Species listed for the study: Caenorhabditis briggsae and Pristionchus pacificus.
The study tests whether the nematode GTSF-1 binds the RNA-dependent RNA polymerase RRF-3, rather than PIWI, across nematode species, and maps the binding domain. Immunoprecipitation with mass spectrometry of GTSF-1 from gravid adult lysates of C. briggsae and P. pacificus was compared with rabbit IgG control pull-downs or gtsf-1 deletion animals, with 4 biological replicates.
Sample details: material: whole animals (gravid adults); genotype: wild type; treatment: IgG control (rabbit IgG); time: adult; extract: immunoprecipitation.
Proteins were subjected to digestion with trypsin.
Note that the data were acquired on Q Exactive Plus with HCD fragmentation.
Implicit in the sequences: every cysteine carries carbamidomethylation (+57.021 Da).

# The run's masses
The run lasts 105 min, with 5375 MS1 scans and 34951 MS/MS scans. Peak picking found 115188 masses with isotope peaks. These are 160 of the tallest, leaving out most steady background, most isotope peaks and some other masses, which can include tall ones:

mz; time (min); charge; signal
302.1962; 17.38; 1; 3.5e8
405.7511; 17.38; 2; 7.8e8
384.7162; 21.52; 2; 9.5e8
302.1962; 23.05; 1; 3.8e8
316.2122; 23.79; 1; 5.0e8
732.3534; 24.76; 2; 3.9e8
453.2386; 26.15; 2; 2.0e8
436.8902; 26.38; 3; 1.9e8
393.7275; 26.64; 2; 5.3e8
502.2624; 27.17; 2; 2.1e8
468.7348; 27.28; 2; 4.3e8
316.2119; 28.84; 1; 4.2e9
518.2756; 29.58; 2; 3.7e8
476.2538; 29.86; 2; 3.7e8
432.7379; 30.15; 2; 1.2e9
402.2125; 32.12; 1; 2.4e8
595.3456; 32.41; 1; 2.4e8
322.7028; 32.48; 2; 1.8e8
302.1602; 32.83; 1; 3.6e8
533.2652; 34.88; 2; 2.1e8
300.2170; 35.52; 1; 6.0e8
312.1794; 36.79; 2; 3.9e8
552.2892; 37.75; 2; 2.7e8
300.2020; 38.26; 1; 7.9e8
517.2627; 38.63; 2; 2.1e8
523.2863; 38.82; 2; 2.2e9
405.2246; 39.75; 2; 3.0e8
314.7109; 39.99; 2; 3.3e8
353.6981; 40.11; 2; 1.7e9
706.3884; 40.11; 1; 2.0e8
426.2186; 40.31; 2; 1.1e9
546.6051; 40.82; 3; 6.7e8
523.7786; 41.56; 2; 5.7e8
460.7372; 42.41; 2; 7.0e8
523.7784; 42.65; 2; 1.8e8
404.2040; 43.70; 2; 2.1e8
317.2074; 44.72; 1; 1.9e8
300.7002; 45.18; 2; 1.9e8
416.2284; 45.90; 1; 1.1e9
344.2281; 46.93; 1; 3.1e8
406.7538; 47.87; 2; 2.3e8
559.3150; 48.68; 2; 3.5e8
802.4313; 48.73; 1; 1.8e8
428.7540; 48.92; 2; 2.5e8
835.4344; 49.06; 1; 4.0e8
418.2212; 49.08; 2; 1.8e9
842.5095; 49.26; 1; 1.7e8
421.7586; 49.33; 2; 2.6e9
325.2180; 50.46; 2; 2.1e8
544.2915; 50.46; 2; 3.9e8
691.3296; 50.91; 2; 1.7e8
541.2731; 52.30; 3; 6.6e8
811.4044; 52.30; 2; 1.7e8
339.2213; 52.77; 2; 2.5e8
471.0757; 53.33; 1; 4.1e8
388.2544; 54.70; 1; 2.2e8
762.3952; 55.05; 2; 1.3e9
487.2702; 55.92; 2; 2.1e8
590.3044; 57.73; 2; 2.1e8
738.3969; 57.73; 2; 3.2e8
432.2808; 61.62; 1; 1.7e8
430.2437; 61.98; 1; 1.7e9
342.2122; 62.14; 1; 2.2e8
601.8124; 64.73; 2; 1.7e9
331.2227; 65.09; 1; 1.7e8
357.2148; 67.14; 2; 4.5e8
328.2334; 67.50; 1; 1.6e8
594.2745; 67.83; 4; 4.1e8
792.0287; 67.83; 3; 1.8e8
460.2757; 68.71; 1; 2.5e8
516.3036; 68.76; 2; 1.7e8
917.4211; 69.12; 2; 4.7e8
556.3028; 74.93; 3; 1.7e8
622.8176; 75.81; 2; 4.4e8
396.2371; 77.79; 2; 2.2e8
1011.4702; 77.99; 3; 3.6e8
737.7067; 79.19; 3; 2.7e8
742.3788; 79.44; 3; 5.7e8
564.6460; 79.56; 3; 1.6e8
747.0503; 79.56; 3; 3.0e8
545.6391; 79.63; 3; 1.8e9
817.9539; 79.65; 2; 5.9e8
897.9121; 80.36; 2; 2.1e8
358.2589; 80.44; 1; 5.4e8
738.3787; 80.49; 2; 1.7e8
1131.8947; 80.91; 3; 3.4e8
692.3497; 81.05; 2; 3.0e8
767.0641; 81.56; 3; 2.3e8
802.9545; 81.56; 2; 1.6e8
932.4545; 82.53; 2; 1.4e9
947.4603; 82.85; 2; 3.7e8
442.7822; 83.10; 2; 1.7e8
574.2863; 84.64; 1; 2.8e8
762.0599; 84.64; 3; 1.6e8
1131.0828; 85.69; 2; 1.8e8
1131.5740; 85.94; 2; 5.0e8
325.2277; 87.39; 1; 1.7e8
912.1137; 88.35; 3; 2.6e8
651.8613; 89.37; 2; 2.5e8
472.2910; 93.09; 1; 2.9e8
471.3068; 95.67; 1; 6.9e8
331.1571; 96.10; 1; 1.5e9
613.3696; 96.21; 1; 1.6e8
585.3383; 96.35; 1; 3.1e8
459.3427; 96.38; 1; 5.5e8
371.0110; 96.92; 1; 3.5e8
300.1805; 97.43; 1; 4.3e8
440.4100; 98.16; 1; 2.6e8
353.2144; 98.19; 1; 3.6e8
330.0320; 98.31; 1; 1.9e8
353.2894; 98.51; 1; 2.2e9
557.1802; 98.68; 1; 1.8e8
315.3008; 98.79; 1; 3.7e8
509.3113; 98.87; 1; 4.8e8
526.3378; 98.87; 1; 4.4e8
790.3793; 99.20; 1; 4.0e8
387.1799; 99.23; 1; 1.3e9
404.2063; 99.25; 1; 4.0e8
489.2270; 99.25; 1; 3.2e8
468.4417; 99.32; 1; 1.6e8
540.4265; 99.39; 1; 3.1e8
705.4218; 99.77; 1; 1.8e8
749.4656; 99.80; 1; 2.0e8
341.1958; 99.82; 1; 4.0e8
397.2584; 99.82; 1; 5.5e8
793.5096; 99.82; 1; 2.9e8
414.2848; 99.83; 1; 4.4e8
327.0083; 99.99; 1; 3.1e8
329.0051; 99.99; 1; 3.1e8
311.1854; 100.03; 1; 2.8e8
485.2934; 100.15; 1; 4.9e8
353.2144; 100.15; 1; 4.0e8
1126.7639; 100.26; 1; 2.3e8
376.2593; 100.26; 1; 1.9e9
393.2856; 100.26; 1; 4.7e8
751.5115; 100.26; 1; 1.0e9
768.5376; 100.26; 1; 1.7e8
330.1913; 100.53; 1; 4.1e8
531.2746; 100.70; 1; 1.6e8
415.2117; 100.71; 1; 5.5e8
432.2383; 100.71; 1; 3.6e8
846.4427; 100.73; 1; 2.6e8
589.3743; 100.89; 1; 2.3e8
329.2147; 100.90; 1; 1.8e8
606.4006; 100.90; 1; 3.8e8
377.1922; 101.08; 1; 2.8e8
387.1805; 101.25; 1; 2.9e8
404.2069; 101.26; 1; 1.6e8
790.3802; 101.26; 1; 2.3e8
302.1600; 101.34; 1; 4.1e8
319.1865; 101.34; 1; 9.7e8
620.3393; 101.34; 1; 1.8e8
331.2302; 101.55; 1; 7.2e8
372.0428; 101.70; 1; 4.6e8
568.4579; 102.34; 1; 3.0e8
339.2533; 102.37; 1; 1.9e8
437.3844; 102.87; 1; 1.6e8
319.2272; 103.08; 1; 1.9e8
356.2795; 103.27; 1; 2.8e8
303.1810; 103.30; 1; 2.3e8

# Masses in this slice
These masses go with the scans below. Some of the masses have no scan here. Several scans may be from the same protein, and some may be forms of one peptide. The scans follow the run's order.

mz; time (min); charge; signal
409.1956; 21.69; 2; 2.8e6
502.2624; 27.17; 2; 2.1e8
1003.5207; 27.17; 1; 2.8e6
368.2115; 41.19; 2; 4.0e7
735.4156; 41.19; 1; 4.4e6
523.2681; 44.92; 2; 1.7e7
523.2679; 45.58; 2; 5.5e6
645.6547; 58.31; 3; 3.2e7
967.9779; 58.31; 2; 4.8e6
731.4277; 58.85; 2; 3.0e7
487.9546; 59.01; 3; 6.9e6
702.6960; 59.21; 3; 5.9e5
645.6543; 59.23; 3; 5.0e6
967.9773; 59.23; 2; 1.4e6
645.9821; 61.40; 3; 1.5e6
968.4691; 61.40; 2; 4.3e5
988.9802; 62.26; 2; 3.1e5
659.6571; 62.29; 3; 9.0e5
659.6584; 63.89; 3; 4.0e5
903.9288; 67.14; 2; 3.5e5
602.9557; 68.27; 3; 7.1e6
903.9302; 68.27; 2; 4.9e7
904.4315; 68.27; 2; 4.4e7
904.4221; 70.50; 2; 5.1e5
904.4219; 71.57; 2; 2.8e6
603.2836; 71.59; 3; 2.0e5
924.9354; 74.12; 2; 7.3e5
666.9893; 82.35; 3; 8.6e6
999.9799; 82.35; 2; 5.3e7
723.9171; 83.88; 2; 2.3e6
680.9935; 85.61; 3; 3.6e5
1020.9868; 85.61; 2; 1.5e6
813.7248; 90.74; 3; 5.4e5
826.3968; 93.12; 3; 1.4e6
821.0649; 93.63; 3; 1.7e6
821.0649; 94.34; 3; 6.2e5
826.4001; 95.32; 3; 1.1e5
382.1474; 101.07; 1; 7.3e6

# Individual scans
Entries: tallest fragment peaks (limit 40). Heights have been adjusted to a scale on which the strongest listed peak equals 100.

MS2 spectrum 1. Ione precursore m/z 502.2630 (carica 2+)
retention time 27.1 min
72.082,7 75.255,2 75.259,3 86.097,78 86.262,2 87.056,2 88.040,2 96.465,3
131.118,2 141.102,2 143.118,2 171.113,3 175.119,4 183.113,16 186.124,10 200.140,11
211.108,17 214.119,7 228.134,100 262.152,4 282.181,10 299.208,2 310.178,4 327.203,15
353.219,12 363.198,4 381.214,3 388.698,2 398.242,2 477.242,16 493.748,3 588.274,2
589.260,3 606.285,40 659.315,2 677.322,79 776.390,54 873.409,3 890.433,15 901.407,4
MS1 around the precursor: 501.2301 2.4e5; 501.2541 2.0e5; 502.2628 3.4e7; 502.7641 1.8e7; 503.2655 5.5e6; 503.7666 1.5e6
Likeliest peptide: LNVAENTSR, very strong, 99%
Peak identities:
mz,ion
72.08,imm V
86.10,imm L/I
87.06,imm N
143.12,VA-CO internal
171.11,VA internal
175.12,y1
186.12,NV-CO internal
200.14,a2
211.11,b2-NH3
214.12,NV internal
228.13,b2
262.15,y2
299.21,a3
310.18,b3-NH3
327.20,b3
363.20,y3
381.21,b4-NH3
388.70,y7++
398.24,b4
477.24,y4
493.75,parent-NH3++
588.27,y5-H2O
589.26,y5-NH3
606.29,y5
659.32,y6-H2O
677.32,y6
776.39,y7
873.41,y8-NH3
890.43,y8

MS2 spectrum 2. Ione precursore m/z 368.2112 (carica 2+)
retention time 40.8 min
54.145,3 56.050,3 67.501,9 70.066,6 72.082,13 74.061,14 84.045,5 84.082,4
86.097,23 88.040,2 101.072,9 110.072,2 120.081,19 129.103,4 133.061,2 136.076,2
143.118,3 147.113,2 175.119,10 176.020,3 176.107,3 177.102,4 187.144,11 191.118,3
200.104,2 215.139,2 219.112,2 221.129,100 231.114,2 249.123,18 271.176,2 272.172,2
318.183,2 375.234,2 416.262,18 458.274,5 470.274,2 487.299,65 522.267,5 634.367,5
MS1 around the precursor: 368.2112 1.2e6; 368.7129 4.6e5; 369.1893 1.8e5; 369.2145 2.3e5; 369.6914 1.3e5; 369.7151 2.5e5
Likeliest peptide: TFAGALR, very strong, 98%
Peak identities:
mz,ion
74.06,a1
86.10,imm L/I
120.08,imm F
175.12,y1
191.12,FA-CO internal
200.10,AGA internal
219.11,FA internal
221.13,a2
231.11,b2-H2O
249.12,b2
271.18,y2-NH3
416.26,y4
470.27,y5-NH3
487.30,y5
634.37,y6

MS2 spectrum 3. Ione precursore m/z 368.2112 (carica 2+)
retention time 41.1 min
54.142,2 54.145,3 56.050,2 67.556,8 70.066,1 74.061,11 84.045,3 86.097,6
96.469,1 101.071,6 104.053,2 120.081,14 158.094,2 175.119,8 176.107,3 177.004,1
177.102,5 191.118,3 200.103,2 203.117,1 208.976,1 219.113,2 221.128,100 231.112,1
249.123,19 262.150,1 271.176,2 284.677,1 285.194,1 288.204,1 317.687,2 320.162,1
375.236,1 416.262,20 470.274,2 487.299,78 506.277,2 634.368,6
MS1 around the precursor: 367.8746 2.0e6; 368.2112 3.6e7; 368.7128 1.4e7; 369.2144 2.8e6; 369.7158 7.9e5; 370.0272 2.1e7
Same precursor as scan 2 and at about the same time. Recurring here: that scan's b2, y1, y4, y5 and y6.
Likeliest peptide: TFAGALR, very strong, 98%
Peak identities:
mz,ion
74.06,a1
86.10,imm L/I
120.08,imm F
158.09,y1-NH3
175.12,y1
191.12,FA-CO internal
200.10,AGA internal
219.11,FA internal
221.13,a2
231.11,b2-H2O
249.12,b2
271.18,y2-NH3
288.20,y2
317.69,y6++
320.16,b3
416.26,y4
470.27,y5-NH3
487.30,y5
634.37,y6

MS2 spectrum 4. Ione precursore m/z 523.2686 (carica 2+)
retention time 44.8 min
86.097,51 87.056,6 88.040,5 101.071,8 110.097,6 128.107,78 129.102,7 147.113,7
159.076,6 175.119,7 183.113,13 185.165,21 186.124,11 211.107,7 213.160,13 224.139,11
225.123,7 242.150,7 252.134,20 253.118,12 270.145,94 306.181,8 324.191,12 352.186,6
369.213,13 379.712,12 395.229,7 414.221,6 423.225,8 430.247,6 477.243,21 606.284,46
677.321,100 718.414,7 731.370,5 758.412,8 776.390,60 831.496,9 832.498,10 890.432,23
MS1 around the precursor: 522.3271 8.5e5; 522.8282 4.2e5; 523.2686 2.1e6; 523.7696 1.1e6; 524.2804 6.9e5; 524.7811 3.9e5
Compared with scan 1, the neutral mass is about 42.01 Da heavier. Shared peaks include scan 1's y1, y4, y5, y6, y7 and y8. Shifted by that mass: scan 1's b2 to 270.15, b3 to 369.21.
Likeliest peptide: [Acetyl]-LNVAENTSR, moderate, 65%
Peak identities:
mz,ion
86.10,imm L/I
87.06,imm N
128.11,a1
175.12,y1
242.15,a2
252.13,b2-H2O
253.12,b2-NH3
270.15,b2
352.19,b3-NH3
369.21,b3
423.23,b4-NH3
477.24,y4
606.28,y5
677.32,y6
776.39,y7
890.43,y8

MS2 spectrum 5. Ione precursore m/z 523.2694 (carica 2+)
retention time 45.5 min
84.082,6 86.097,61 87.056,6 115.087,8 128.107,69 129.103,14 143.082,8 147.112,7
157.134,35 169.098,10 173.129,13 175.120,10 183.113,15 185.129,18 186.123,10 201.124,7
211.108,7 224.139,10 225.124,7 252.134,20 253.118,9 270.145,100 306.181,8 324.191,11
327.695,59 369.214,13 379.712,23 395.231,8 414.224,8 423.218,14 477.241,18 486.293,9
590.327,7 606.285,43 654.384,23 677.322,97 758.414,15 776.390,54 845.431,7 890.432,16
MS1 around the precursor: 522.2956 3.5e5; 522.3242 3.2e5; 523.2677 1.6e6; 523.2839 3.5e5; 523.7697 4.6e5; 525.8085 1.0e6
Against scan 1, this peptide measures about 42.01 Da heavier. Recurring here: scan 1's y1, y4, y5, y6, y7 and y8. Moved by the same mass: that scan's b2 to 270.15, b3 to 369.21.
Likeliest peptide: [Acetyl]-LNVAENTSR, moderate, 80%
Peak identities:
mz,ion
86.10,imm L/I
87.06,imm N
128.11,a1
175.12,y1
252.13,b2-H2O
253.12,b2-NH3
270.15,b2
369.21,b3
477.24,y4
606.29,y5
677.32,y6
776.39,y7
890.43,y8

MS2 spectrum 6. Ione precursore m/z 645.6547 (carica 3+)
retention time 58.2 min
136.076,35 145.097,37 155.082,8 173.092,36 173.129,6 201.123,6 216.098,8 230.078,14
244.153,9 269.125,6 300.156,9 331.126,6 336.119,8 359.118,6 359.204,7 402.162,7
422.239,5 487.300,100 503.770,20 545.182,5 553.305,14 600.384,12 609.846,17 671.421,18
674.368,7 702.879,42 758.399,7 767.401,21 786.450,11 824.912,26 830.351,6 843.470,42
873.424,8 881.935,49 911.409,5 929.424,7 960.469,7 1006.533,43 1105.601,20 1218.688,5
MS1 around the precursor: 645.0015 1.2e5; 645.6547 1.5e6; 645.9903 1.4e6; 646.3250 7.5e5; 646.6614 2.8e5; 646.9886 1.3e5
Likeliest peptide: ATNDEGEIVYGDAIPSRK, very strong, 99%
Peak identities:
mz,ion
136.08,imm Y
145.10,a2
155.08,b2-H2O
173.09,b2
216.10,TN internal
230.08,ND internal
244.15,y4++
269.13,b3-H2O
300.16,GEI internal
331.13,TND internal
336.12,YGD internal
359.12,NDE internal
402.16,b4
422.24,y8++
487.30,y4
503.77,y9++
553.31,y10++
600.38,y5
609.85,y11++
671.42,y6
674.37,y12++
702.88,y13++
758.40,y14-H2O++
767.40,y14++
786.45,y7
824.91,y15++
830.35,b8
843.47,y8
873.42,y16-NH3++
881.94,y16++
911.41,b9-H2O
929.42,b9
1006.53,y9
1105.60,y10
1218.69,y11

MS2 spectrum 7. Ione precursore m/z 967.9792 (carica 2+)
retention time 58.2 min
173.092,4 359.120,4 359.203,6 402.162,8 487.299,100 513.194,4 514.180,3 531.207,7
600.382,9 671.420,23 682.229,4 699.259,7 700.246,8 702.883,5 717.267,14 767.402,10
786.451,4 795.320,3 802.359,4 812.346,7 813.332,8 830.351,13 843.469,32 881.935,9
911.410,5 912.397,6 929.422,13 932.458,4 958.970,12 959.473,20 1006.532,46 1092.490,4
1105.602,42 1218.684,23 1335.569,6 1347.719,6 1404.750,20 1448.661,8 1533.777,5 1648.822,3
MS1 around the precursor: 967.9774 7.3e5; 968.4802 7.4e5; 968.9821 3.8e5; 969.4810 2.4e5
Same neutral mass as scan 6, at another charge and at about the same time. Recurring here: that scan's y7, y8, y9, y10, y11, y13++, y14++ and y16++.
Likeliest peptide: ATNDEGEIVYGDAIPSRK, very strong, 99%
Peak identities:
mz,ion
173.09,b2
359.12,NDE internal
402.16,b4
487.30,y4
513.19,b5-H2O
514.18,b5-NH3
531.21,b5
600.38,y5
671.42,y6
699.26,b7-H2O
700.25,b7-NH3
702.88,y13++
717.27,b7
767.40,y14++
786.45,y7
802.36,a8
812.35,b8-H2O
813.33,b8-NH3
830.35,b8
843.47,y8
881.94,y16++
911.41,b9-H2O
912.40,b9-NH3
929.42,b9
932.46,y17++
958.97,parent-H2O++
959.47,parent-NH3++
1006.53,y9
1092.49,b10
1105.60,y10
1218.68,y11
1335.57,b13
1347.72,y12
1404.75,y13
1448.66,b14
1533.78,y14
1648.82,y15

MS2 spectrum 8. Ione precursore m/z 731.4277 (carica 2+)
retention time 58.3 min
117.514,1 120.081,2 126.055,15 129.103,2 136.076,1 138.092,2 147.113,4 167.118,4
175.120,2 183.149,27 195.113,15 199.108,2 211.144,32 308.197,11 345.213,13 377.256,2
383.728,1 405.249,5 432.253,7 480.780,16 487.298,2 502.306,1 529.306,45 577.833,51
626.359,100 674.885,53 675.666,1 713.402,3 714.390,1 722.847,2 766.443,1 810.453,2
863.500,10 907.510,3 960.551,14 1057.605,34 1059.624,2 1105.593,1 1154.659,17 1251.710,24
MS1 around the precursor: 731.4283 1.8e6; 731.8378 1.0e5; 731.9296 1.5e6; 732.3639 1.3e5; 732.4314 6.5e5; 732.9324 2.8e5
Likeliest peptide: LPPPPPPPPVQPTK, very strong, 99%
Peak identities:
mz,ion
129.10,y1-H2O
147.11,y1
167.12,PP-CO internal
183.15,a2
195.11,PP internal
199.11,PT internal
211.14,b2
308.20,b3
345.21,y3
377.26,a4
383.73,y7++
405.25,b4
432.25,y8++
480.78,y9++
502.31,b5
529.31,y10++
577.83,y11++
626.36,y12++
674.89,y13++
766.44,y7
863.50,y8
960.55,y9
1057.61,y10
1154.66,y11
1251.71,y12

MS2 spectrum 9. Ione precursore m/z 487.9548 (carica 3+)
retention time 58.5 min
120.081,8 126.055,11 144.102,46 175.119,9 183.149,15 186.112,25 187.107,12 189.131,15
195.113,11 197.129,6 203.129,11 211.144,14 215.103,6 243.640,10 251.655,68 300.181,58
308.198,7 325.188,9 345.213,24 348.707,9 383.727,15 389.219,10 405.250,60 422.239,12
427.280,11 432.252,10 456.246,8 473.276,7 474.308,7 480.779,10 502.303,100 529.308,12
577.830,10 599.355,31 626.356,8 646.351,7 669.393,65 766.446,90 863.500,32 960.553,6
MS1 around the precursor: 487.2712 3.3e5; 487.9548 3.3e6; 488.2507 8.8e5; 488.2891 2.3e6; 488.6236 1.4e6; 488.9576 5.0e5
Same neutral mass as scan 8, in a different charge state and at about the same time. The peaks in common include that scan's y7++, y8, y8++, y9, y9++, y10++, y11++ and y12++.
Likeliest peptide: LPPPPPPPPVQPTK, very strong, 98%
Peak identities:
mz,ion
183.15,a2
195.11,PP internal
197.13,PV internal
211.14,b2
308.20,b3
325.19,PVQ internal
345.21,y3
383.73,y7++
389.22,PPPP internal
405.25,b4
422.24,PPVQ internal
432.25,y8++
456.25,y4-NH3
473.28,y4
474.31,a5
480.78,y9++
502.30,b5
529.31,y10++
577.83,y11++
599.36,b6
626.36,y12++
669.39,y6
766.45,y7
863.50,y8
960.55,y9

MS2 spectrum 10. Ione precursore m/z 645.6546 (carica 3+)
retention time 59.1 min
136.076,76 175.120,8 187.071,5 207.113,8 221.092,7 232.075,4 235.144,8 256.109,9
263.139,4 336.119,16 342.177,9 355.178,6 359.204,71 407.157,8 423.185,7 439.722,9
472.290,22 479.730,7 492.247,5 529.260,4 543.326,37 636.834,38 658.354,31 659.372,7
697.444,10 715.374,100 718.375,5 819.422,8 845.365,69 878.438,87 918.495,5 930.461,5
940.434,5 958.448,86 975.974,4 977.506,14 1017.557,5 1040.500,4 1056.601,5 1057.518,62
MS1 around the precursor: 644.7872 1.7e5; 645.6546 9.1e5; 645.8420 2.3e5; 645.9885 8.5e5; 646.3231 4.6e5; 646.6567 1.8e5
Likeliest peptide: KATNDEGEIVYGDAIPSR, very strong, 99%
Peak identities:
mz,ion
136.08,imm Y
175.12,y1
187.07,EG internal
221.09,YG internal
235.14,VY-CO internal
263.14,VY internal
336.12,YGD internal
342.18,y3-NH3
359.20,y3
407.16,YGDA internal
423.19,b8++
439.72,y8++
472.29,y4
479.73,b9++
529.26,b10++
543.33,y5
658.35,y6
715.37,y7
845.37,b8
878.44,y8
940.43,b9-H2O
958.45,b9
977.51,y9
1040.50,b10-NH3
1057.52,b10

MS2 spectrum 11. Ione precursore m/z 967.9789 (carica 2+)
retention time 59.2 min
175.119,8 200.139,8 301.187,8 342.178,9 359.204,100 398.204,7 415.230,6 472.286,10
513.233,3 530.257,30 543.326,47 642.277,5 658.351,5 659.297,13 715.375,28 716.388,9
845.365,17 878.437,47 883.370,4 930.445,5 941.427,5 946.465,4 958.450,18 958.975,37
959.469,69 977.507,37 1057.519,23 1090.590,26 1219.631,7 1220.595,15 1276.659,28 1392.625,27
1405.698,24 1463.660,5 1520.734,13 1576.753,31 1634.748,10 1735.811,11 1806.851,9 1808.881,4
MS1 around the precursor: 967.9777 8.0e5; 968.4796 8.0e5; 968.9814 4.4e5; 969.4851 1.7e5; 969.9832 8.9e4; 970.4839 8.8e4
Same neutral mass as scan 10, in a different charge state and at about the same time. Recurring here: scan 10's y1, y3, y4, y5, y6, y7, y8 and y9.
Likeliest peptide: KATNDEGEIVYGDAIPSR, very strong, 99%
Peak identities:
mz,ion
175.12,y1
200.14,b2
301.19,b3
342.18,y3-NH3
359.20,y3
398.20,b4-NH3
415.23,b4
472.29,y4
513.23,b5-NH3
530.26,b5
543.33,y5
642.28,b6-NH3
658.35,y6
659.30,b6
715.38,y7
845.37,b8
878.44,y8
941.43,b9-NH3
958.45,b9
958.98,parent-H2O++
959.47,parent-NH3++
977.51,y9
1057.52,b10
1090.59,y10
1219.63,y11
1276.66,y12
1392.63,b13
1405.70,y13
1463.66,b14
1520.73,y14
1576.75,b15
1735.81,y16
1806.85,y17

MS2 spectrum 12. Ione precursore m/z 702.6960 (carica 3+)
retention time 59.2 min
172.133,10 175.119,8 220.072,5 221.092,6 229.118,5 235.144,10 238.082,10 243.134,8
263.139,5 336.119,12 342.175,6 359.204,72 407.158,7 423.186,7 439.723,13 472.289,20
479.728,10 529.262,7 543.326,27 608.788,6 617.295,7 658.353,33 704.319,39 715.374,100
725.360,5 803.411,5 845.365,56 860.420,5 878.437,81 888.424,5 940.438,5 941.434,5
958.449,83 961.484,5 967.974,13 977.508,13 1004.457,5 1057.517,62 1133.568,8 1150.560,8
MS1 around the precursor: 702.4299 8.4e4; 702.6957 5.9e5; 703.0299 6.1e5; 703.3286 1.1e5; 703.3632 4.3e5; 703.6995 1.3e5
Likeliest peptide: VAKATNDEGEIVYGDAIPSR with an M+1 precursor, strong, 85%
Peak identities:
mz,ion
175.12,y1
221.09,YG internal
235.14,VY-CO internal
243.13,EI internal
263.14,VY internal
336.12,YGD internal
342.18,y3-NH3
359.20,y3
407.16,YGDA internal
439.72,y8++
472.29,y4
543.33,y5
658.35,y6
715.37,y7
860.42,y8-H2O
878.44,y8
967.97,y18++
977.51,y9

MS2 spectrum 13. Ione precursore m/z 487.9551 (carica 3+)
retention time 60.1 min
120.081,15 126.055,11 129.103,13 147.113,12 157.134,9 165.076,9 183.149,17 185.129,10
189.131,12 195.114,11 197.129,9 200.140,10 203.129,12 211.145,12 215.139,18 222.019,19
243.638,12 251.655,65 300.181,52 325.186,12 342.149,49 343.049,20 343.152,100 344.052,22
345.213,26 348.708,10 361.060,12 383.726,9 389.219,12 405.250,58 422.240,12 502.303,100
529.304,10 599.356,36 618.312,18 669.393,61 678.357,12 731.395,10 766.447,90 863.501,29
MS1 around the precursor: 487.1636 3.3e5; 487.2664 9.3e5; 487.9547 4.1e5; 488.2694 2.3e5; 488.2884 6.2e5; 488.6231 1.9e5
The same precursor as scan 9, but 2 min later. Shared peaks include scan 9's b5, b6, y3, y6, y7, y7++, y8 and y10++.
Likeliest peptide: LPPPPPPPPVQPTK, very strong, 98%
Peak identities:
mz,ion
129.10,y1-H2O
147.11,y1
183.15,a2
195.11,PP internal
197.13,PV internal
211.15,b2
325.19,PVQ internal
345.21,y3
383.73,y7++
389.22,PPPP internal
405.25,b4
422.24,PPVQ internal
502.30,b5
529.30,y10++
599.36,b6
669.39,y6
766.45,y7
863.50,y8

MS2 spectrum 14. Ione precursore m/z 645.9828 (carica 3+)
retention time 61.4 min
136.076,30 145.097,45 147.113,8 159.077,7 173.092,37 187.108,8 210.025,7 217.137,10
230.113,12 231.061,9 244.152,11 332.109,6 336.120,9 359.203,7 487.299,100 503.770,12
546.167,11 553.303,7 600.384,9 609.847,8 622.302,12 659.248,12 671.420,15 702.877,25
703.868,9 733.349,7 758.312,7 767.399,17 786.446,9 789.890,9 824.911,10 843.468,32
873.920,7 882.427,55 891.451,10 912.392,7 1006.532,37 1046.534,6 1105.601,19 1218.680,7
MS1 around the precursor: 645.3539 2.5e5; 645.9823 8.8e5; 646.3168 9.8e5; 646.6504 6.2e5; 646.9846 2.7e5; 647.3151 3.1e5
Compared with scan 7, the neutral mass is about 0.98 Da heavier. The peaks in common include that scan's y6, y7, y8, y9, y10, y11, y13++ and y14++. Shifted by that mass, divided by the ion's charge: scan 7's y16++ to 882.43.
Likeliest peptide: ATN[Deamidated]DEGEIVYGDAIPSRK, very strong, 99%
Peak identities:
mz,ion
136.08,imm Y
145.10,a2
147.11,y1
173.09,b2
231.06,N[Deamidated]D internal
244.15,y4++
332.11,TN[Deamidated]D internal
336.12,YGD internal
487.30,y4
503.77,y9++
553.30,y10++
600.38,y5
609.85,y11++
622.30,y17+++
671.42,y6
702.88,y13++
767.40,y14++
786.45,y7
824.91,y15++
843.47,y8
873.92,y16-NH3++
882.43,y16++
912.39,b9-H2O
1006.53,y9
1105.60,y10
1218.68,y11

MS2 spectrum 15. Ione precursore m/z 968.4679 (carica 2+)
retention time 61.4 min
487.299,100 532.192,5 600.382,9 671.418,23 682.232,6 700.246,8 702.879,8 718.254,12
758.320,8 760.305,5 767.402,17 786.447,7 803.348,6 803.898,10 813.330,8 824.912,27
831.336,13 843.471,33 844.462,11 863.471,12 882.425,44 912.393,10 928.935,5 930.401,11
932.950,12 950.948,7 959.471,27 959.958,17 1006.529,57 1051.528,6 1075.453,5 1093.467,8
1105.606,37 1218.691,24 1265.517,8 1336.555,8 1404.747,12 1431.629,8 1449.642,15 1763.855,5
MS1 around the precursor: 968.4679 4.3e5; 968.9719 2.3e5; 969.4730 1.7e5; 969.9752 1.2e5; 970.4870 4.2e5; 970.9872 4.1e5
Same neutral mass as scan 14, in a different charge state and at about the same time. Shared peaks include scan 14's y8, y9, y10, y11, y13++, y14++, y15++ and y16++.
Likeliest peptide: ATN[Deamidated]DEGEIVYGDAIPSRK, very strong, 99%
Peak identities:
mz,ion
487.30,y4
532.19,b5
600.38,y5
671.42,y6
700.25,b7-H2O
702.88,y13++
718.25,b7
767.40,y14++
786.45,y7
803.35,a8
813.33,b8-H2O
824.91,y15++
831.34,b8
843.47,y8
882.43,y16++
912.39,b9-H2O
930.40,b9
932.95,y17++
959.47,parent-H2O++
959.96,parent-NH3++
1006.53,y9
1075.45,b10-H2O
1093.47,b10
1105.61,y10
1218.69,y11
1265.52,b12
1336.56,b13
1404.75,y13
1431.63,b14-H2O
1449.64,b14
1763.86,y16

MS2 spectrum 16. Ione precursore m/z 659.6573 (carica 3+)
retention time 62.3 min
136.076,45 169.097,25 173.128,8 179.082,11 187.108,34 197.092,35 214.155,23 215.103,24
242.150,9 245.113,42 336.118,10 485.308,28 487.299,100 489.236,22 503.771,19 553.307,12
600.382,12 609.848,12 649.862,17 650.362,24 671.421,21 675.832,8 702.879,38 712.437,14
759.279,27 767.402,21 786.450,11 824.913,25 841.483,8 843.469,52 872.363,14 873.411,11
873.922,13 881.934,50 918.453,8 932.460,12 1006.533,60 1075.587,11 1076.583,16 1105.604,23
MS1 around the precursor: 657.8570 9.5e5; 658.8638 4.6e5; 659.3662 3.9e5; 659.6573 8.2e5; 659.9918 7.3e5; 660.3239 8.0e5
Compared with scan 7, the neutral mass is about 42.01 Da heavier. Recurring here: scan 7's y7, y8, y9, y10, y13++, y14++, y16++ and y17++. Shifted by that mass: that scan's b2 to 215.10, b7 to 759.28, b8 to 872.36.
Likeliest peptide: [Acetyl]-ATNDEGEIVYGDAIPSRK, strong, 85%
Peak identities:
mz,ion
136.08,imm Y
187.11,a2
197.09,b2-H2O
215.10,b2
336.12,YGD internal
487.30,y4
503.77,y9++
553.31,y10++
600.38,y5
609.85,y11++
671.42,y6
702.88,y13++
759.28,b7
767.40,y14++
786.45,y7
824.91,y15++
843.47,y8
872.36,b8
881.93,y16++
932.46,y17++
1006.53,y9
1105.60,y10

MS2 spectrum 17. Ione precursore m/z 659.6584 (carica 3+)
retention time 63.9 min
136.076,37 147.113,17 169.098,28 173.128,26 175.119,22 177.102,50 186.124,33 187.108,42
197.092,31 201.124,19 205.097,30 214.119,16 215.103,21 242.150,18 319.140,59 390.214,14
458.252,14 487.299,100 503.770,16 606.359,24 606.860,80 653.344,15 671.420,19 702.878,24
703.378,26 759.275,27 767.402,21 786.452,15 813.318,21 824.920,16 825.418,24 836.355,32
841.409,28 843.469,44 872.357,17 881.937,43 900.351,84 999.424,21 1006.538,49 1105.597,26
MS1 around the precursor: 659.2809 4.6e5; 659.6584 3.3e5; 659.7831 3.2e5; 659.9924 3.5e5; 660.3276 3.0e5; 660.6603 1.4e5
The same precursor as scan 16, but 2 min later. Shared peaks include that scan's y8, y9, y9++, y10, y13++, y14++, y15++ and y16++.
Likeliest peptide: [Acetyl]-ATNDEGEIVYGDAIPSRK, moderate, 80%
Peak identities:
mz,ion
136.08,imm Y
147.11,y1
187.11,a2
197.09,b2-H2O
215.10,b2
487.30,y4
503.77,y9++
671.42,y6
702.88,y13++
703.38,y13++ 13C
759.28,b7
767.40,y14++
786.45,y7
824.92,y15++
825.42,y15++ 13C
843.47,y8
872.36,b8
881.94,y16++
1006.54,y9
1105.60,y10

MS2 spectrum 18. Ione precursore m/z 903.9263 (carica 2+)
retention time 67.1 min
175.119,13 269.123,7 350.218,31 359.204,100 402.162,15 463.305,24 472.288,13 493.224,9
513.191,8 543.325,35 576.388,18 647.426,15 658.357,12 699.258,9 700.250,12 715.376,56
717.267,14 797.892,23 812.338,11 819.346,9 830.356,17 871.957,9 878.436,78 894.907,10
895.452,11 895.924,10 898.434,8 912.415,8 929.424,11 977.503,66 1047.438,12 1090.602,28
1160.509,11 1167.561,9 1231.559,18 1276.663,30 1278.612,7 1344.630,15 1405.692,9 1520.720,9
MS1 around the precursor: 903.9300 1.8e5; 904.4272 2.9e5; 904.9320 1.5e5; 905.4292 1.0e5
Against scan 10, the neutral mass is about 128.10 Da lighter. Shared peaks include that scan's y1, y3, y4, y5, y6, y7, y8 and y9. Shifted by that mass: scan 10's b8 to 717.27 (b7 here), b9 to 830.36 (b8 here), b10 to 929.42 (b9 here).
Likeliest peptide: ATNDEGEIVYGDAIPSR, very strong, 99%
Peak identities:
mz,ion
175.12,y1
269.12,b3-H2O
359.20,y3
402.16,b4
472.29,y4
513.19,b5-H2O
543.33,y5
658.36,y6
699.26,b7-H2O
700.25,b7-NH3
715.38,y7
717.27,b7
812.34,b8-H2O
830.36,b8
878.44,y8
929.42,b9
977.50,y9
1090.60,y10
1276.66,y12
1405.69,y13
1520.72,y14

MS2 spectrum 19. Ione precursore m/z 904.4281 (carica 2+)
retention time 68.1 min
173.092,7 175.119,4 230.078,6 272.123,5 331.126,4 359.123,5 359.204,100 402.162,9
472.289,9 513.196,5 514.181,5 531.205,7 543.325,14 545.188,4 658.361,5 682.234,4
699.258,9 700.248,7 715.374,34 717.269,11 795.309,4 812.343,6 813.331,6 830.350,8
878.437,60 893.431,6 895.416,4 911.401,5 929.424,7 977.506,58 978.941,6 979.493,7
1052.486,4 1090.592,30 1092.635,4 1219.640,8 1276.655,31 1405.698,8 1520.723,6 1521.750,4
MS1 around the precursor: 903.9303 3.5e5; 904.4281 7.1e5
Likeliest peptide: ATNDEGEIVYGDAIPSR with an M+1 precursor, very strong, 99%
Peak identities:
mz,ion
173.09,b2
175.12,y1
230.08,ND internal
331.13,TND internal
359.12,NDE internal
359.20,y3
402.16,b4
472.29,y4
513.20,b5-H2O
514.18,b5-NH3
531.21,b5
543.33,y5
699.26,b7-H2O
700.25,b7-NH3
715.37,y7
717.27,b7
812.34,b8-H2O
813.33,b8-NH3
830.35,b8
878.44,y8
895.42,parent-NH3++
929.42,b9
977.51,y9
1090.59,y10
1219.64,y11
1276.66,y12
1405.70,y13
1520.72,y14

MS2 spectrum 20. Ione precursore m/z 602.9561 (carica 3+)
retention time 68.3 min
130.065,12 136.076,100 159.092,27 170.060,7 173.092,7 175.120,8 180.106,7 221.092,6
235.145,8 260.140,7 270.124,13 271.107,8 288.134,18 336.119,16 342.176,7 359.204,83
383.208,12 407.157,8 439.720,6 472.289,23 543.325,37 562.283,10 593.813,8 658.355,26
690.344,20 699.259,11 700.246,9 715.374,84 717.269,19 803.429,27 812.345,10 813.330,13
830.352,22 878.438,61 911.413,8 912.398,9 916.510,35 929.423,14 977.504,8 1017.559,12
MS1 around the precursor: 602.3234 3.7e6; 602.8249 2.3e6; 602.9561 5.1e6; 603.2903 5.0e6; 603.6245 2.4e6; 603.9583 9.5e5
The same neutral mass as scan 18, in a different charge state. Shared peaks include scan 18's y1, y3, y4, y5, y6, y7, y8 and y9.
Likeliest peptide: ATNDEGEIVYGDAIPSR, very strong, 99%
Peak identities:
mz,ion
136.08,imm Y
173.09,b2
175.12,y1
180.11,y3++
221.09,YG internal
336.12,YGD internal
342.18,y3-NH3
359.20,y3
407.16,YGDA internal
439.72,y8++
472.29,y4
543.33,y5
658.36,y6
699.26,b7-H2O
700.25,b7-NH3
715.37,y7
717.27,b7
812.35,b8-H2O
813.33,b8-NH3
830.35,b8
878.44,y8
911.41,b9-H2O
912.40,b9-NH3
929.42,b9
977.50,y9

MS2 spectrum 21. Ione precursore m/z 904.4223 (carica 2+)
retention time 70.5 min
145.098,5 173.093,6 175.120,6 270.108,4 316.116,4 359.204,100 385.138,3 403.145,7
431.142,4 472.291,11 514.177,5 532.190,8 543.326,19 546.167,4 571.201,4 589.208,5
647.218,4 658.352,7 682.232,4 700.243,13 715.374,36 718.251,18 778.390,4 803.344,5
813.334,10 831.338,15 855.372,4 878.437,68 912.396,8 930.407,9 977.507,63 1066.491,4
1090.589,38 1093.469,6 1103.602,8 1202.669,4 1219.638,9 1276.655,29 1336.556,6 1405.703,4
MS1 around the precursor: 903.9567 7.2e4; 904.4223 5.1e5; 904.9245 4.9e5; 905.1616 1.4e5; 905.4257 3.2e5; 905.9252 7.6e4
Compared with scan 20, this peptide measures about 0.98 Da heavier. Recurring here: that scan's y1, y3, y4, y5, y6, y7, y8 and y9. Shifted by that mass: scan 20's b7 to 718.25, b8 to 831.34, b9 to 930.41.
Likeliest peptide: ATN[Deamidated]DEGEIVYGDAIPSR, very strong, 98%
Peak identities:
mz,ion
145.10,a2
173.09,b2
175.12,y1
270.11,b3-H2O
316.12,EGE internal
359.20,y3
385.14,b4-H2O
403.15,b4
431.14,DEGE internal
472.29,y4
514.18,b5-H2O
532.19,b5
543.33,y5
571.20,b6-H2O
589.21,b6
658.35,y6
700.24,b7-H2O
715.37,y7
718.25,b7
803.34,a8
813.33,b8-H2O
831.34,b8
878.44,y8
912.40,b9-H2O
930.41,b9
977.51,y9
1090.59,y10
1093.47,b10
1219.64,y11
1276.66,y12
1336.56,b13
1405.70,y13

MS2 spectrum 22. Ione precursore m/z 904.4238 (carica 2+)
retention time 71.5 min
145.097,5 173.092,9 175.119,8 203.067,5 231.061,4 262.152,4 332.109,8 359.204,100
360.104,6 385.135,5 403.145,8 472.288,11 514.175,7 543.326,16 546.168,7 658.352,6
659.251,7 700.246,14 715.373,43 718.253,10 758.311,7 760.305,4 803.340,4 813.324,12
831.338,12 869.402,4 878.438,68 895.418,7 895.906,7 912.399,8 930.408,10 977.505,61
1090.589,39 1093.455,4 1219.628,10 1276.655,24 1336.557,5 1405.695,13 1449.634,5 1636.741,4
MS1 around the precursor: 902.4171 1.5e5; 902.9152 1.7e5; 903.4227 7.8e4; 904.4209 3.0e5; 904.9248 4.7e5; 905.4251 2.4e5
Same precursor as scan 21. The peaks in common include scan 21's y6, y7, y8, y9, y10, y11, y12 and y13.
Likeliest peptide: ATN[Deamidated]DEGEIVYGDAIPSR, very strong, 98%
Peak identities:
mz,ion
145.10,a2
173.09,b2
175.12,y1
203.07,N[Deamidated]D-CO internal
231.06,N[Deamidated]D internal
262.15,y2
332.11,TN[Deamidated]D internal
359.20,y3
360.10,N[Deamidated]DE internal
385.14,b4-H2O
403.15,b4
472.29,y4
514.18,b5-H2O
543.33,y5
658.35,y6
700.25,b7-H2O
715.37,y7
718.25,b7
803.34,a8
813.32,b8-H2O
831.34,b8
878.44,y8
895.42,parent-H2O++
895.91,parent-NH3++
912.40,b9-H2O
930.41,b9
977.51,y9
1090.59,y10
1219.63,y11
1276.66,y12
1336.56,b13
1405.70,y13
1449.63,b14

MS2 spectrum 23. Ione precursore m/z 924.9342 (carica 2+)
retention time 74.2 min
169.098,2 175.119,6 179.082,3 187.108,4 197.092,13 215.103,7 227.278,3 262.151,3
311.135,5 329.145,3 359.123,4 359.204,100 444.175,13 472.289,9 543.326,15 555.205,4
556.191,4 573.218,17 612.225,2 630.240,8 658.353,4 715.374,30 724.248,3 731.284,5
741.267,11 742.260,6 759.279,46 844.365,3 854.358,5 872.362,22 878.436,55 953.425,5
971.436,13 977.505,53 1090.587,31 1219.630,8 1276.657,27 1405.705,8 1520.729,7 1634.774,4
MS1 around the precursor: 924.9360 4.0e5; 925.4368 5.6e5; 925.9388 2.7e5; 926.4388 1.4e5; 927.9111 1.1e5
Against scan 20, the neutral mass is about 42.01 Da heavier. The peaks in common include scan 20's y1, y3, y4, y5, y6, y7, y8 and y9. Moved by the same mass: that scan's b2 to 215.10, b7 to 759.28, b8 to 872.36, b9 to 971.44.
Likeliest peptide: [Acetyl]-ATNDEGEIVYGDAIPSR, moderate, 75%
Peak identities:
mz,ion
175.12,y1
187.11,a2
197.09,b2-H2O
215.10,b2
262.15,y2
311.14,b3-H2O
329.15,b3
359.12,NDE internal
359.20,y3
444.18,b4
472.29,y4
543.33,y5
555.21,b5-H2O
556.19,b5-NH3
573.22,b5
612.23,b6-H2O
630.24,b6
658.35,y6
715.37,y7
731.28,a7
741.27,b7-H2O
742.26,b7-NH3
759.28,b7
844.37,a8
854.36,b8-H2O
872.36,b8
878.44,y8
953.43,b9-H2O
971.44,b9
977.51,y9
1090.59,y10
1219.63,y11
1276.66,y12
1405.71,y13
1520.73,y14
1634.77,y15

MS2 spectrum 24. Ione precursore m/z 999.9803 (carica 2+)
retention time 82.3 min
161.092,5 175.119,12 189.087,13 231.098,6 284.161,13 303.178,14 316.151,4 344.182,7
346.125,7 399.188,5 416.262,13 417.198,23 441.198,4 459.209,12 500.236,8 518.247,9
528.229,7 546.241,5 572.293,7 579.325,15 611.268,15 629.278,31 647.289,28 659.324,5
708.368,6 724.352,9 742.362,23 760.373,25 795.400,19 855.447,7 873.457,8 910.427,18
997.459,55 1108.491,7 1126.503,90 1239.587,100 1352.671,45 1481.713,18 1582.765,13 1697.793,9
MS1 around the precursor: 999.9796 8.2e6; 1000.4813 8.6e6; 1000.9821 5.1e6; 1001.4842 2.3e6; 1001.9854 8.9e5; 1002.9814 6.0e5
Likeliest peptide: TSLDTEIIESDSEYLQR, very strong, 99%
Peak identities:
mz,ion
161.09,a2
175.12,y1
189.09,b2
231.10,TE internal
284.16,b3-H2O
303.18,y2
316.15,SLD internal
344.18,TEI internal
346.13,DTE internal
399.19,b4-H2O
416.26,y3
417.20,b4
459.21,LDTE internal
500.24,b5-H2O
518.25,b5
579.33,y4
629.28,b6-H2O
647.29,b6
708.37,y5
742.36,b7-H2O
760.37,b7
795.40,y6
855.45,b8-H2O
873.46,b8
910.43,y7
997.46,y8
1108.49,y9-H2O
1126.50,y9
1239.59,y10
1352.67,y11
1481.71,y12
1582.77,y13
1697.79,y14

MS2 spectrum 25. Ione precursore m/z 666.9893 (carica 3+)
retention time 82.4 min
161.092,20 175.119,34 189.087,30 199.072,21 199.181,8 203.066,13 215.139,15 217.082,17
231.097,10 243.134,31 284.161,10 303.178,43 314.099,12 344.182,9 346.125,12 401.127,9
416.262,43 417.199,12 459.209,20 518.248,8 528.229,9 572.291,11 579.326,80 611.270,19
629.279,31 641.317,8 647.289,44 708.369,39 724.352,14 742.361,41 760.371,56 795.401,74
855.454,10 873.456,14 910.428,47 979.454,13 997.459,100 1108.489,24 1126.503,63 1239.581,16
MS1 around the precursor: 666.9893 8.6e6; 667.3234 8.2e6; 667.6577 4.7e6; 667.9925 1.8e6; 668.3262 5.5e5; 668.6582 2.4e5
Same neutral mass as scan 24, in a different charge state and at about the same time. Shared peaks include scan 24's y3, y4, y5, y6, y7, y8, y9 and y10.
Likeliest peptide: TSLDTEIIESDSEYLQR, very strong, 99%
Peak identities:
mz,ion
161.09,a2
175.12,y1
189.09,b2
199.07,DT-H2O internal
203.07,SD internal
215.14,EI-CO internal
217.08,DT internal
231.10,TE internal
243.13,EI internal
284.16,b3-H2O
303.18,y2
344.18,TEI internal
346.13,DTE internal
416.26,y3
417.20,b4
459.21,LDTE internal
518.25,b5
579.33,y4
629.28,b6-H2O
647.29,b6
708.37,y5
742.36,b7-H2O
760.37,b7
795.40,y6
855.45,b8-H2O
873.46,b8
910.43,y7
979.45,y8-H2O
997.46,y8
1108.49,y9-H2O
1126.50,y9
1239.58,y10

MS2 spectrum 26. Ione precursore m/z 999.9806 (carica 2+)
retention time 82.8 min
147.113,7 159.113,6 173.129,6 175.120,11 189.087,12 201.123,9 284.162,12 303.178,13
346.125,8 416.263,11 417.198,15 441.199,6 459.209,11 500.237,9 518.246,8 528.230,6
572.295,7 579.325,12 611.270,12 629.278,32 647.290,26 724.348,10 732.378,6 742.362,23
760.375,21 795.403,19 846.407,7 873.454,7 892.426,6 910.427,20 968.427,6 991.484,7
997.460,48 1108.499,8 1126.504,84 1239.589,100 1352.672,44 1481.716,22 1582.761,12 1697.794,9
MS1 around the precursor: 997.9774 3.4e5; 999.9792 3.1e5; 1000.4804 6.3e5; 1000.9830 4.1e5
The same neutral mass as scan 25, in a different charge state and at about the same time. Recurring here: that scan's y2, y3, y4, y6, y7, y8, y9 and y10.
Likeliest peptide: TSLDTEIIESDSEYLQR, very strong, 99%
Peak identities:
mz,ion
173.13,SL-CO internal
175.12,y1
189.09,b2
201.12,SL internal
284.16,b3-H2O
303.18,y2
346.13,DTE internal
416.26,y3
417.20,b4
459.21,LDTE internal
500.24,b5-H2O
518.25,b5
579.33,y4
629.28,b6-H2O
647.29,b6
732.38,a7
742.36,b7-H2O
760.38,b7
795.40,y6
873.45,b8
892.43,y7-H2O
910.43,y7
997.46,y8
1108.50,y9-H2O
1126.50,y9
1239.59,y10
1352.67,y11
1481.72,y12
1582.76,y13
1697.79,y14

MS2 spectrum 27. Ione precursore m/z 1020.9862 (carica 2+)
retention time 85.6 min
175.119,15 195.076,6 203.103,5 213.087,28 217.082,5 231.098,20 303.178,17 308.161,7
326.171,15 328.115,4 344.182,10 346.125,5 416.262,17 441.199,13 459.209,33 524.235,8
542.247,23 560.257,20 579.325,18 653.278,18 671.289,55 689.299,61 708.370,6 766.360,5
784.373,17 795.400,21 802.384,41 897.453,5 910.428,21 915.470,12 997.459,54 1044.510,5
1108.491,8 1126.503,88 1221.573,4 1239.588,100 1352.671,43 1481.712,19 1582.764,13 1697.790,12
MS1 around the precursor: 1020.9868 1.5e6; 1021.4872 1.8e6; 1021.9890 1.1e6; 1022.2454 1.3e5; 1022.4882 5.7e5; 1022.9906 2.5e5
Against scan 26, this peptide measures about 42.01 Da heavier. Recurring here: scan 26's y7, y8, y9, y10, y11, y12, y13 and y14. Moved by the same mass: that scan's b2 to 231.10, b4 to 459.21, b5 to 560.26, b6 to 689.30, b7 to 802.38.
Likeliest peptide: [Acetyl]-TSLDTEIIESDSEYLQR, strong, 85%
Peak identities:
mz,ion
175.12,y1
203.10,a2
213.09,b2-H2O
217.08,DT internal
231.10,b2
303.18,y2
326.17,b3-H2O
328.12,DTE-H2O internal
344.18,b3
346.13,DTE internal
416.26,y3
441.20,b4-H2O
459.21,b4
542.25,b5-H2O
560.26,b5
579.33,y4
671.29,b6-H2O
689.30,b6
708.37,y5
784.37,b7-H2O
795.40,y6
802.38,b7
897.45,b8-H2O
910.43,y7
915.47,b8
997.46,y8
1044.51,b9
1108.49,y9-H2O
1126.50,y9
1221.57,y10-H2O
1239.59,y10
1352.67,y11
1481.71,y12
1582.76,y13
1697.79,y14

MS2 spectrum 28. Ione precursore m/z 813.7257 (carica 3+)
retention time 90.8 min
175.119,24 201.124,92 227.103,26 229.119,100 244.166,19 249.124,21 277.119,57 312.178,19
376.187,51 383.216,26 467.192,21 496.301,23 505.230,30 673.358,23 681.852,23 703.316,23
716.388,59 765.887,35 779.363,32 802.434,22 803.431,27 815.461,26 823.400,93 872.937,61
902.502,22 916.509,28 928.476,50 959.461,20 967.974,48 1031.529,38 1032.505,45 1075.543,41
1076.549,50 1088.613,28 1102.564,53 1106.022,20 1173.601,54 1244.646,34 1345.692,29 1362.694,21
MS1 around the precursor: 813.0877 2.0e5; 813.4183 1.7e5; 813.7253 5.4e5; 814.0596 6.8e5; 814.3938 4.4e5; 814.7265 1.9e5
Likeliest peptide: DLFEW[Trp->Kynurenin]VDGQTAAADTVGYLAHR, strong, 90%
Peak identities:
mz,ion
175.12,y1
201.12,a2
229.12,b2
249.12,FE-CO internal
277.12,FE internal
312.18,y2
376.19,b3
383.22,y3
467.19,FEW[Trp->Kynurenin] internal
496.30,y4
505.23,b4
716.39,y6
765.89,y15++
815.46,y7
823.40,y16++
872.94,y17++
916.51,y8
959.46,y18-NH3++
967.97,y18++
1031.53,y9
1032.51,y19++
1102.56,y10
1106.02,y20++
1173.60,y11
1244.65,y12
1345.69,y13

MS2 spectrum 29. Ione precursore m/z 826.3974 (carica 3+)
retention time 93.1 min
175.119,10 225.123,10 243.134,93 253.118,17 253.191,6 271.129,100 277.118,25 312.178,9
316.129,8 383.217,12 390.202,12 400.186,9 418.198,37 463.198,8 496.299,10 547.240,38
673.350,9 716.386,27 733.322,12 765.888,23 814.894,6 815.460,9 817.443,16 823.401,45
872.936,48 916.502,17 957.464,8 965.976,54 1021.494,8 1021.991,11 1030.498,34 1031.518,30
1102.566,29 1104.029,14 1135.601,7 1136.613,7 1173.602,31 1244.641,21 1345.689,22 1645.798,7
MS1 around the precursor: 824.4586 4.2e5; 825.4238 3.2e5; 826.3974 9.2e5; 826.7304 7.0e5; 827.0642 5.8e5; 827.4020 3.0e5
Relative to scan 28, the neutral mass is about 38.02 Da heavier. Recurring here: scan 28's y8, y10, y11, y12, y13, y15++, y16++ and y17++.
Likeliest peptide: [Acetyl]-DLFEWVDGQTAAADTVGYLAHR, strong, 85%
Peak identities:
mz,ion
175.12,y1
243.13,a2
253.12,b2-H2O
271.13,b2
277.12,FE internal
312.18,y2
316.13,EW internal
383.22,y3
390.20,a3
400.19,b3-H2O
418.20,b3
463.20,FEW internal
496.30,y4
547.24,b4
673.35,y13++
716.39,y6
733.32,b5
765.89,y15++
814.89,y16-NH3++
815.46,y7
823.40,y16++
872.94,y17++
916.50,y8
957.46,y18-NH3++
965.98,y18++
1021.49,y19-H2O++
1021.99,y19-NH3++
1030.50,y19++
1102.57,y10
1104.03,y20++
1173.60,y11
1244.64,y12
1345.69,y13
1645.80,y16

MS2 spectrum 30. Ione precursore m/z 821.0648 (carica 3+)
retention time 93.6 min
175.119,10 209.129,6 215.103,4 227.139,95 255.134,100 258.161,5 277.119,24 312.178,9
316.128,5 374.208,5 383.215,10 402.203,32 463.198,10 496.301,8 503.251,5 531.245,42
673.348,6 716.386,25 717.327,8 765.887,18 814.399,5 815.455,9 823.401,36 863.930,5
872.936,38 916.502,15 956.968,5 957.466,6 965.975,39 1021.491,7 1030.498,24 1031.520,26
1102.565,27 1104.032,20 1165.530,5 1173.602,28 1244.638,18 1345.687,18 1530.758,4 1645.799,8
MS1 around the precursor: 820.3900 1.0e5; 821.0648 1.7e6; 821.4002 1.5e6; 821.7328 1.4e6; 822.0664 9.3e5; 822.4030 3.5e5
Compared with scan 29, the neutral mass is about 16.00 Da lighter. Recurring here: that scan's y13++, y15++, y16, y16++, y17++, y18++, y19++ and y20++. Moved by the same mass: scan 29's b2 to 255.13, b3 to 402.20, b4 to 531.25, b5 to 717.33.
Likeliest peptide: [Delta:H(2)C(2)]-DLFEWVDGQTAAADTVGYLAHR, strong, 85%
Peak identities:
mz,ion
175.12,y1
215.10,VD internal
227.14,a2
255.13,b2
277.12,FE internal
312.18,y2
316.13,EW internal
374.21,a3
383.22,y3
402.20,b3
463.20,FEW internal
496.30,y4
503.25,a4
531.25,b4
673.35,y13++
716.39,y6
717.33,b5
765.89,y15++
814.40,y16-H2O++
815.46,y7
823.40,y16++
863.93,y17-H2O++
872.94,y17++
916.50,y8
956.97,y18-H2O++
957.47,y18-NH3++
965.98,y18++
1021.49,y19-H2O++
1030.50,y19++
1031.52,y9
1102.57,y10
1104.03,y20++
1173.60,y11
1244.64,y12
1345.69,y13
1530.76,y15
1645.80,y16

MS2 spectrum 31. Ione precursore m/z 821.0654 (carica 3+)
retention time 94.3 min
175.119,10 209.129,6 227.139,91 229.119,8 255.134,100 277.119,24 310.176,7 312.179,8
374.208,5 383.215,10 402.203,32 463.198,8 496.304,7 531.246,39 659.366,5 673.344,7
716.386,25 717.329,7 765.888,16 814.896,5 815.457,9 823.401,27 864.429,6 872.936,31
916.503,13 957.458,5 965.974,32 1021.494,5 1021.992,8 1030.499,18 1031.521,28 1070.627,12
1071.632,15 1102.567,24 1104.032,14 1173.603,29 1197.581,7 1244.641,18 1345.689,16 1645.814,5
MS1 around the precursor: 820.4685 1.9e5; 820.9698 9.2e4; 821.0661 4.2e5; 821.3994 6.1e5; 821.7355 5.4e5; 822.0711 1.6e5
Same precursor as scan 30. Recurring here: scan 30's y13, y13++, y15++, y16++, y17++, y18++, y19++ and y20++.
Likeliest peptide: [Delta:H(2)C(2)]-DLFEWVDGQTAAADTVGYLAHR, strong, 90%
Peak identities:
mz,ion
175.12,y1
227.14,a2
255.13,b2
277.12,FE internal
312.18,y2
374.21,a3
383.22,y3
402.20,b3
463.20,FEW internal
496.30,y4
531.25,b4
659.37,y5
673.34,y13++
716.39,y6
717.33,b5
765.89,y15++
814.90,y16-NH3++
815.46,y7
823.40,y16++
864.43,y17-NH3++
872.94,y17++
916.50,y8
957.46,y18-NH3++
965.97,y18++
1021.49,y19-H2O++
1021.99,y19-NH3++
1030.50,y19++
1031.52,y9
1102.57,y10
1104.03,y20++
1173.60,y11
1244.64,y12
1345.69,y13

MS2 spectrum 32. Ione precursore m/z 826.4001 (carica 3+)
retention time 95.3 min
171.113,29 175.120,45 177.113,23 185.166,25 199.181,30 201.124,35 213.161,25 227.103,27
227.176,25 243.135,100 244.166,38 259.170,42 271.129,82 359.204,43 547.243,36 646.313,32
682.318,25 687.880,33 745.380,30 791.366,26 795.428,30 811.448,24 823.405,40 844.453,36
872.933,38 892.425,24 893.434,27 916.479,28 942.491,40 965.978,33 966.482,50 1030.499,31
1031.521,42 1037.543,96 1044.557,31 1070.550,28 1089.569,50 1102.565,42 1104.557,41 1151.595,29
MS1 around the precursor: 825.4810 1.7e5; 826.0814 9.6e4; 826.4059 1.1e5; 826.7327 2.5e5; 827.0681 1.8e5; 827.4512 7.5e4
Likeliest peptide: [Acetyl]-DLFEWVDGQTAAADTVGYLAHR, very weak, 30%
Peak identities:
mz,ion
175.12,y1
243.14,a2
271.13,b2
547.24,b4
823.41,y16++
872.93,y17++
965.98,y18++
966.48,y18++ 13C
1030.50,y19++
1031.52,y9
1102.57,y10

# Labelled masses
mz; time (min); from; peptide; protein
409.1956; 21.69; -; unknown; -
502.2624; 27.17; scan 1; LNVAENTSR; Uncharacterized protein (A0A2A6BKQ8)
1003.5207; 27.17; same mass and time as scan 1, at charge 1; LNVAENTSR; Uncharacterized protein (A0A2A6BKQ8)
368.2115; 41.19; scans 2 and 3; TFAGALR; Uncharacterized protein (A0A2A6BKQ8)
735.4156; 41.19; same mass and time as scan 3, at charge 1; TFAGALR; Uncharacterized protein (A0A2A6BKQ8)
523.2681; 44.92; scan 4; [Acetyl]-LNVAENTSR (uncertain); Uncharacterized protein (A0A2A6BKQ8), if the peptide is right
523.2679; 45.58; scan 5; [Acetyl]-LNVAENTSR (uncertain); Uncharacterized protein (A0A2A6BKQ8), if the peptide is right
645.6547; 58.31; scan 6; ATNDEGEIVYGDAIPSRK; Uncharacterized protein (A0A2A6BKQ8)
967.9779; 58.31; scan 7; ATNDEGEIVYGDAIPSRK; Uncharacterized protein (A0A2A6BKQ8)
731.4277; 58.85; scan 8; LPPPPPPPPVQPTK; Uncharacterized protein (A0A2A6BKQ8)
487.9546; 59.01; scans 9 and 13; LPPPPPPPPVQPTK; Uncharacterized protein (A0A2A6BKQ8)
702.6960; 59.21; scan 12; VAKATNDEGEIVYGDAIPSR with an M+1 precursor; Uncharacterized protein (A0A2A6BKQ8)
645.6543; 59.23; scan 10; KATNDEGEIVYGDAIPSR; Uncharacterized protein (A0A2A6BKQ8)
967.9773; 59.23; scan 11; KATNDEGEIVYGDAIPSR; Uncharacterized protein (A0A2A6BKQ8)
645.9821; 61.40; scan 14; ATN[Deamidated]DEGEIVYGDAIPSRK; Uncharacterized protein (A0A2A6BKQ8)
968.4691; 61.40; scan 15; ATN[Deamidated]DEGEIVYGDAIPSRK; Uncharacterized protein (A0A2A6BKQ8)
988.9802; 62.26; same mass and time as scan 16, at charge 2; [Acetyl]-ATNDEGEIVYGDAIPSRK; Uncharacterized protein (A0A2A6BKQ8)
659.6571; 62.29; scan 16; [Acetyl]-ATNDEGEIVYGDAIPSRK; Uncharacterized protein (A0A2A6BKQ8)
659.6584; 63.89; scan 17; [Acetyl]-ATNDEGEIVYGDAIPSRK (uncertain); Uncharacterized protein (A0A2A6BKQ8), if the peptide is right
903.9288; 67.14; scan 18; ATNDEGEIVYGDAIPSR; Uncharacterized protein (A0A2A6BKQ8)
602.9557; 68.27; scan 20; ATNDEGEIVYGDAIPSR; Uncharacterized protein (A0A2A6BKQ8)
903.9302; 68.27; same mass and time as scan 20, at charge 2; ATNDEGEIVYGDAIPSR; Uncharacterized protein (A0A2A6BKQ8)
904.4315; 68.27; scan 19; ATNDEGEIVYGDAIPSR with an M+1 precursor; Uncharacterized protein (A0A2A6BKQ8)
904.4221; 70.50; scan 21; ATN[Deamidated]DEGEIVYGDAIPSR; Uncharacterized protein (A0A2A6BKQ8)
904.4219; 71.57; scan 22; ATN[Deamidated]DEGEIVYGDAIPSR; Uncharacterized protein (A0A2A6BKQ8)
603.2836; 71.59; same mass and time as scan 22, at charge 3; ATN[Deamidated]DEGEIVYGDAIPSR; Uncharacterized protein (A0A2A6BKQ8)
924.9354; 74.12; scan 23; [Acetyl]-ATNDEGEIVYGDAIPSR (uncertain); Uncharacterized protein (A0A2A6BKQ8), if the peptide is right
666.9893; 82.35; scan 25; TSLDTEIIESDSEYLQR; Uncharacterized protein (A0A2A6BKQ8)
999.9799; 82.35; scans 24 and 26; TSLDTEIIESDSEYLQR; Uncharacterized protein (A0A2A6BKQ8)
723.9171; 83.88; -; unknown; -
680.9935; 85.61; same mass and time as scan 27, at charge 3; [Acetyl]-TSLDTEIIESDSEYLQR; Uncharacterized protein (A0A2A6BKQ8)
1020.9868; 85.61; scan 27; [Acetyl]-TSLDTEIIESDSEYLQR; Uncharacterized protein (A0A2A6BKQ8)
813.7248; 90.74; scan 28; DLFEW[Trp->Kynurenin]VDGQTAAADTVGYLAHR; Uncharacterized protein (A0A2A6BKQ8)
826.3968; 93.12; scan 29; [Acetyl]-DLFEWVDGQTAAADTVGYLAHR; Uncharacterized protein (A0A2A6BKQ8)
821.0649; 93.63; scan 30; [Delta:H(2)C(2)]-DLFEWVDGQTAAADTVGYLAHR; Uncharacterized protein (A0A2A6BKQ8)
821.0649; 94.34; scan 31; [Delta:H(2)C(2)]-DLFEWVDGQTAAADTVGYLAHR; Uncharacterized protein (A0A2A6BKQ8)
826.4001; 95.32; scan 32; [Acetyl]-DLFEWVDGQTAAADTVGYLAHR (only a guess); Uncharacterized protein (A0A2A6BKQ8), if the peptide is right
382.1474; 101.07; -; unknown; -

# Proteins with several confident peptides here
- Scans 1, 2, 3, 6, 7, 8, 9, 10, 11, 12, 13, 14, 15, 16, 18, 19, 20, 21, 22, 24, 25, 26, 27, 28, 29, 30 and 31: 9 peptides of Uncharacterized protein (WBGene00113968, A0A2A6BKQ8, Pristionchus pacificus). These scans cover residues 146-212, 218-226 and 233-246 of its 344 residues. Scans 4, 5, 17, 23 and 32 may belong here too.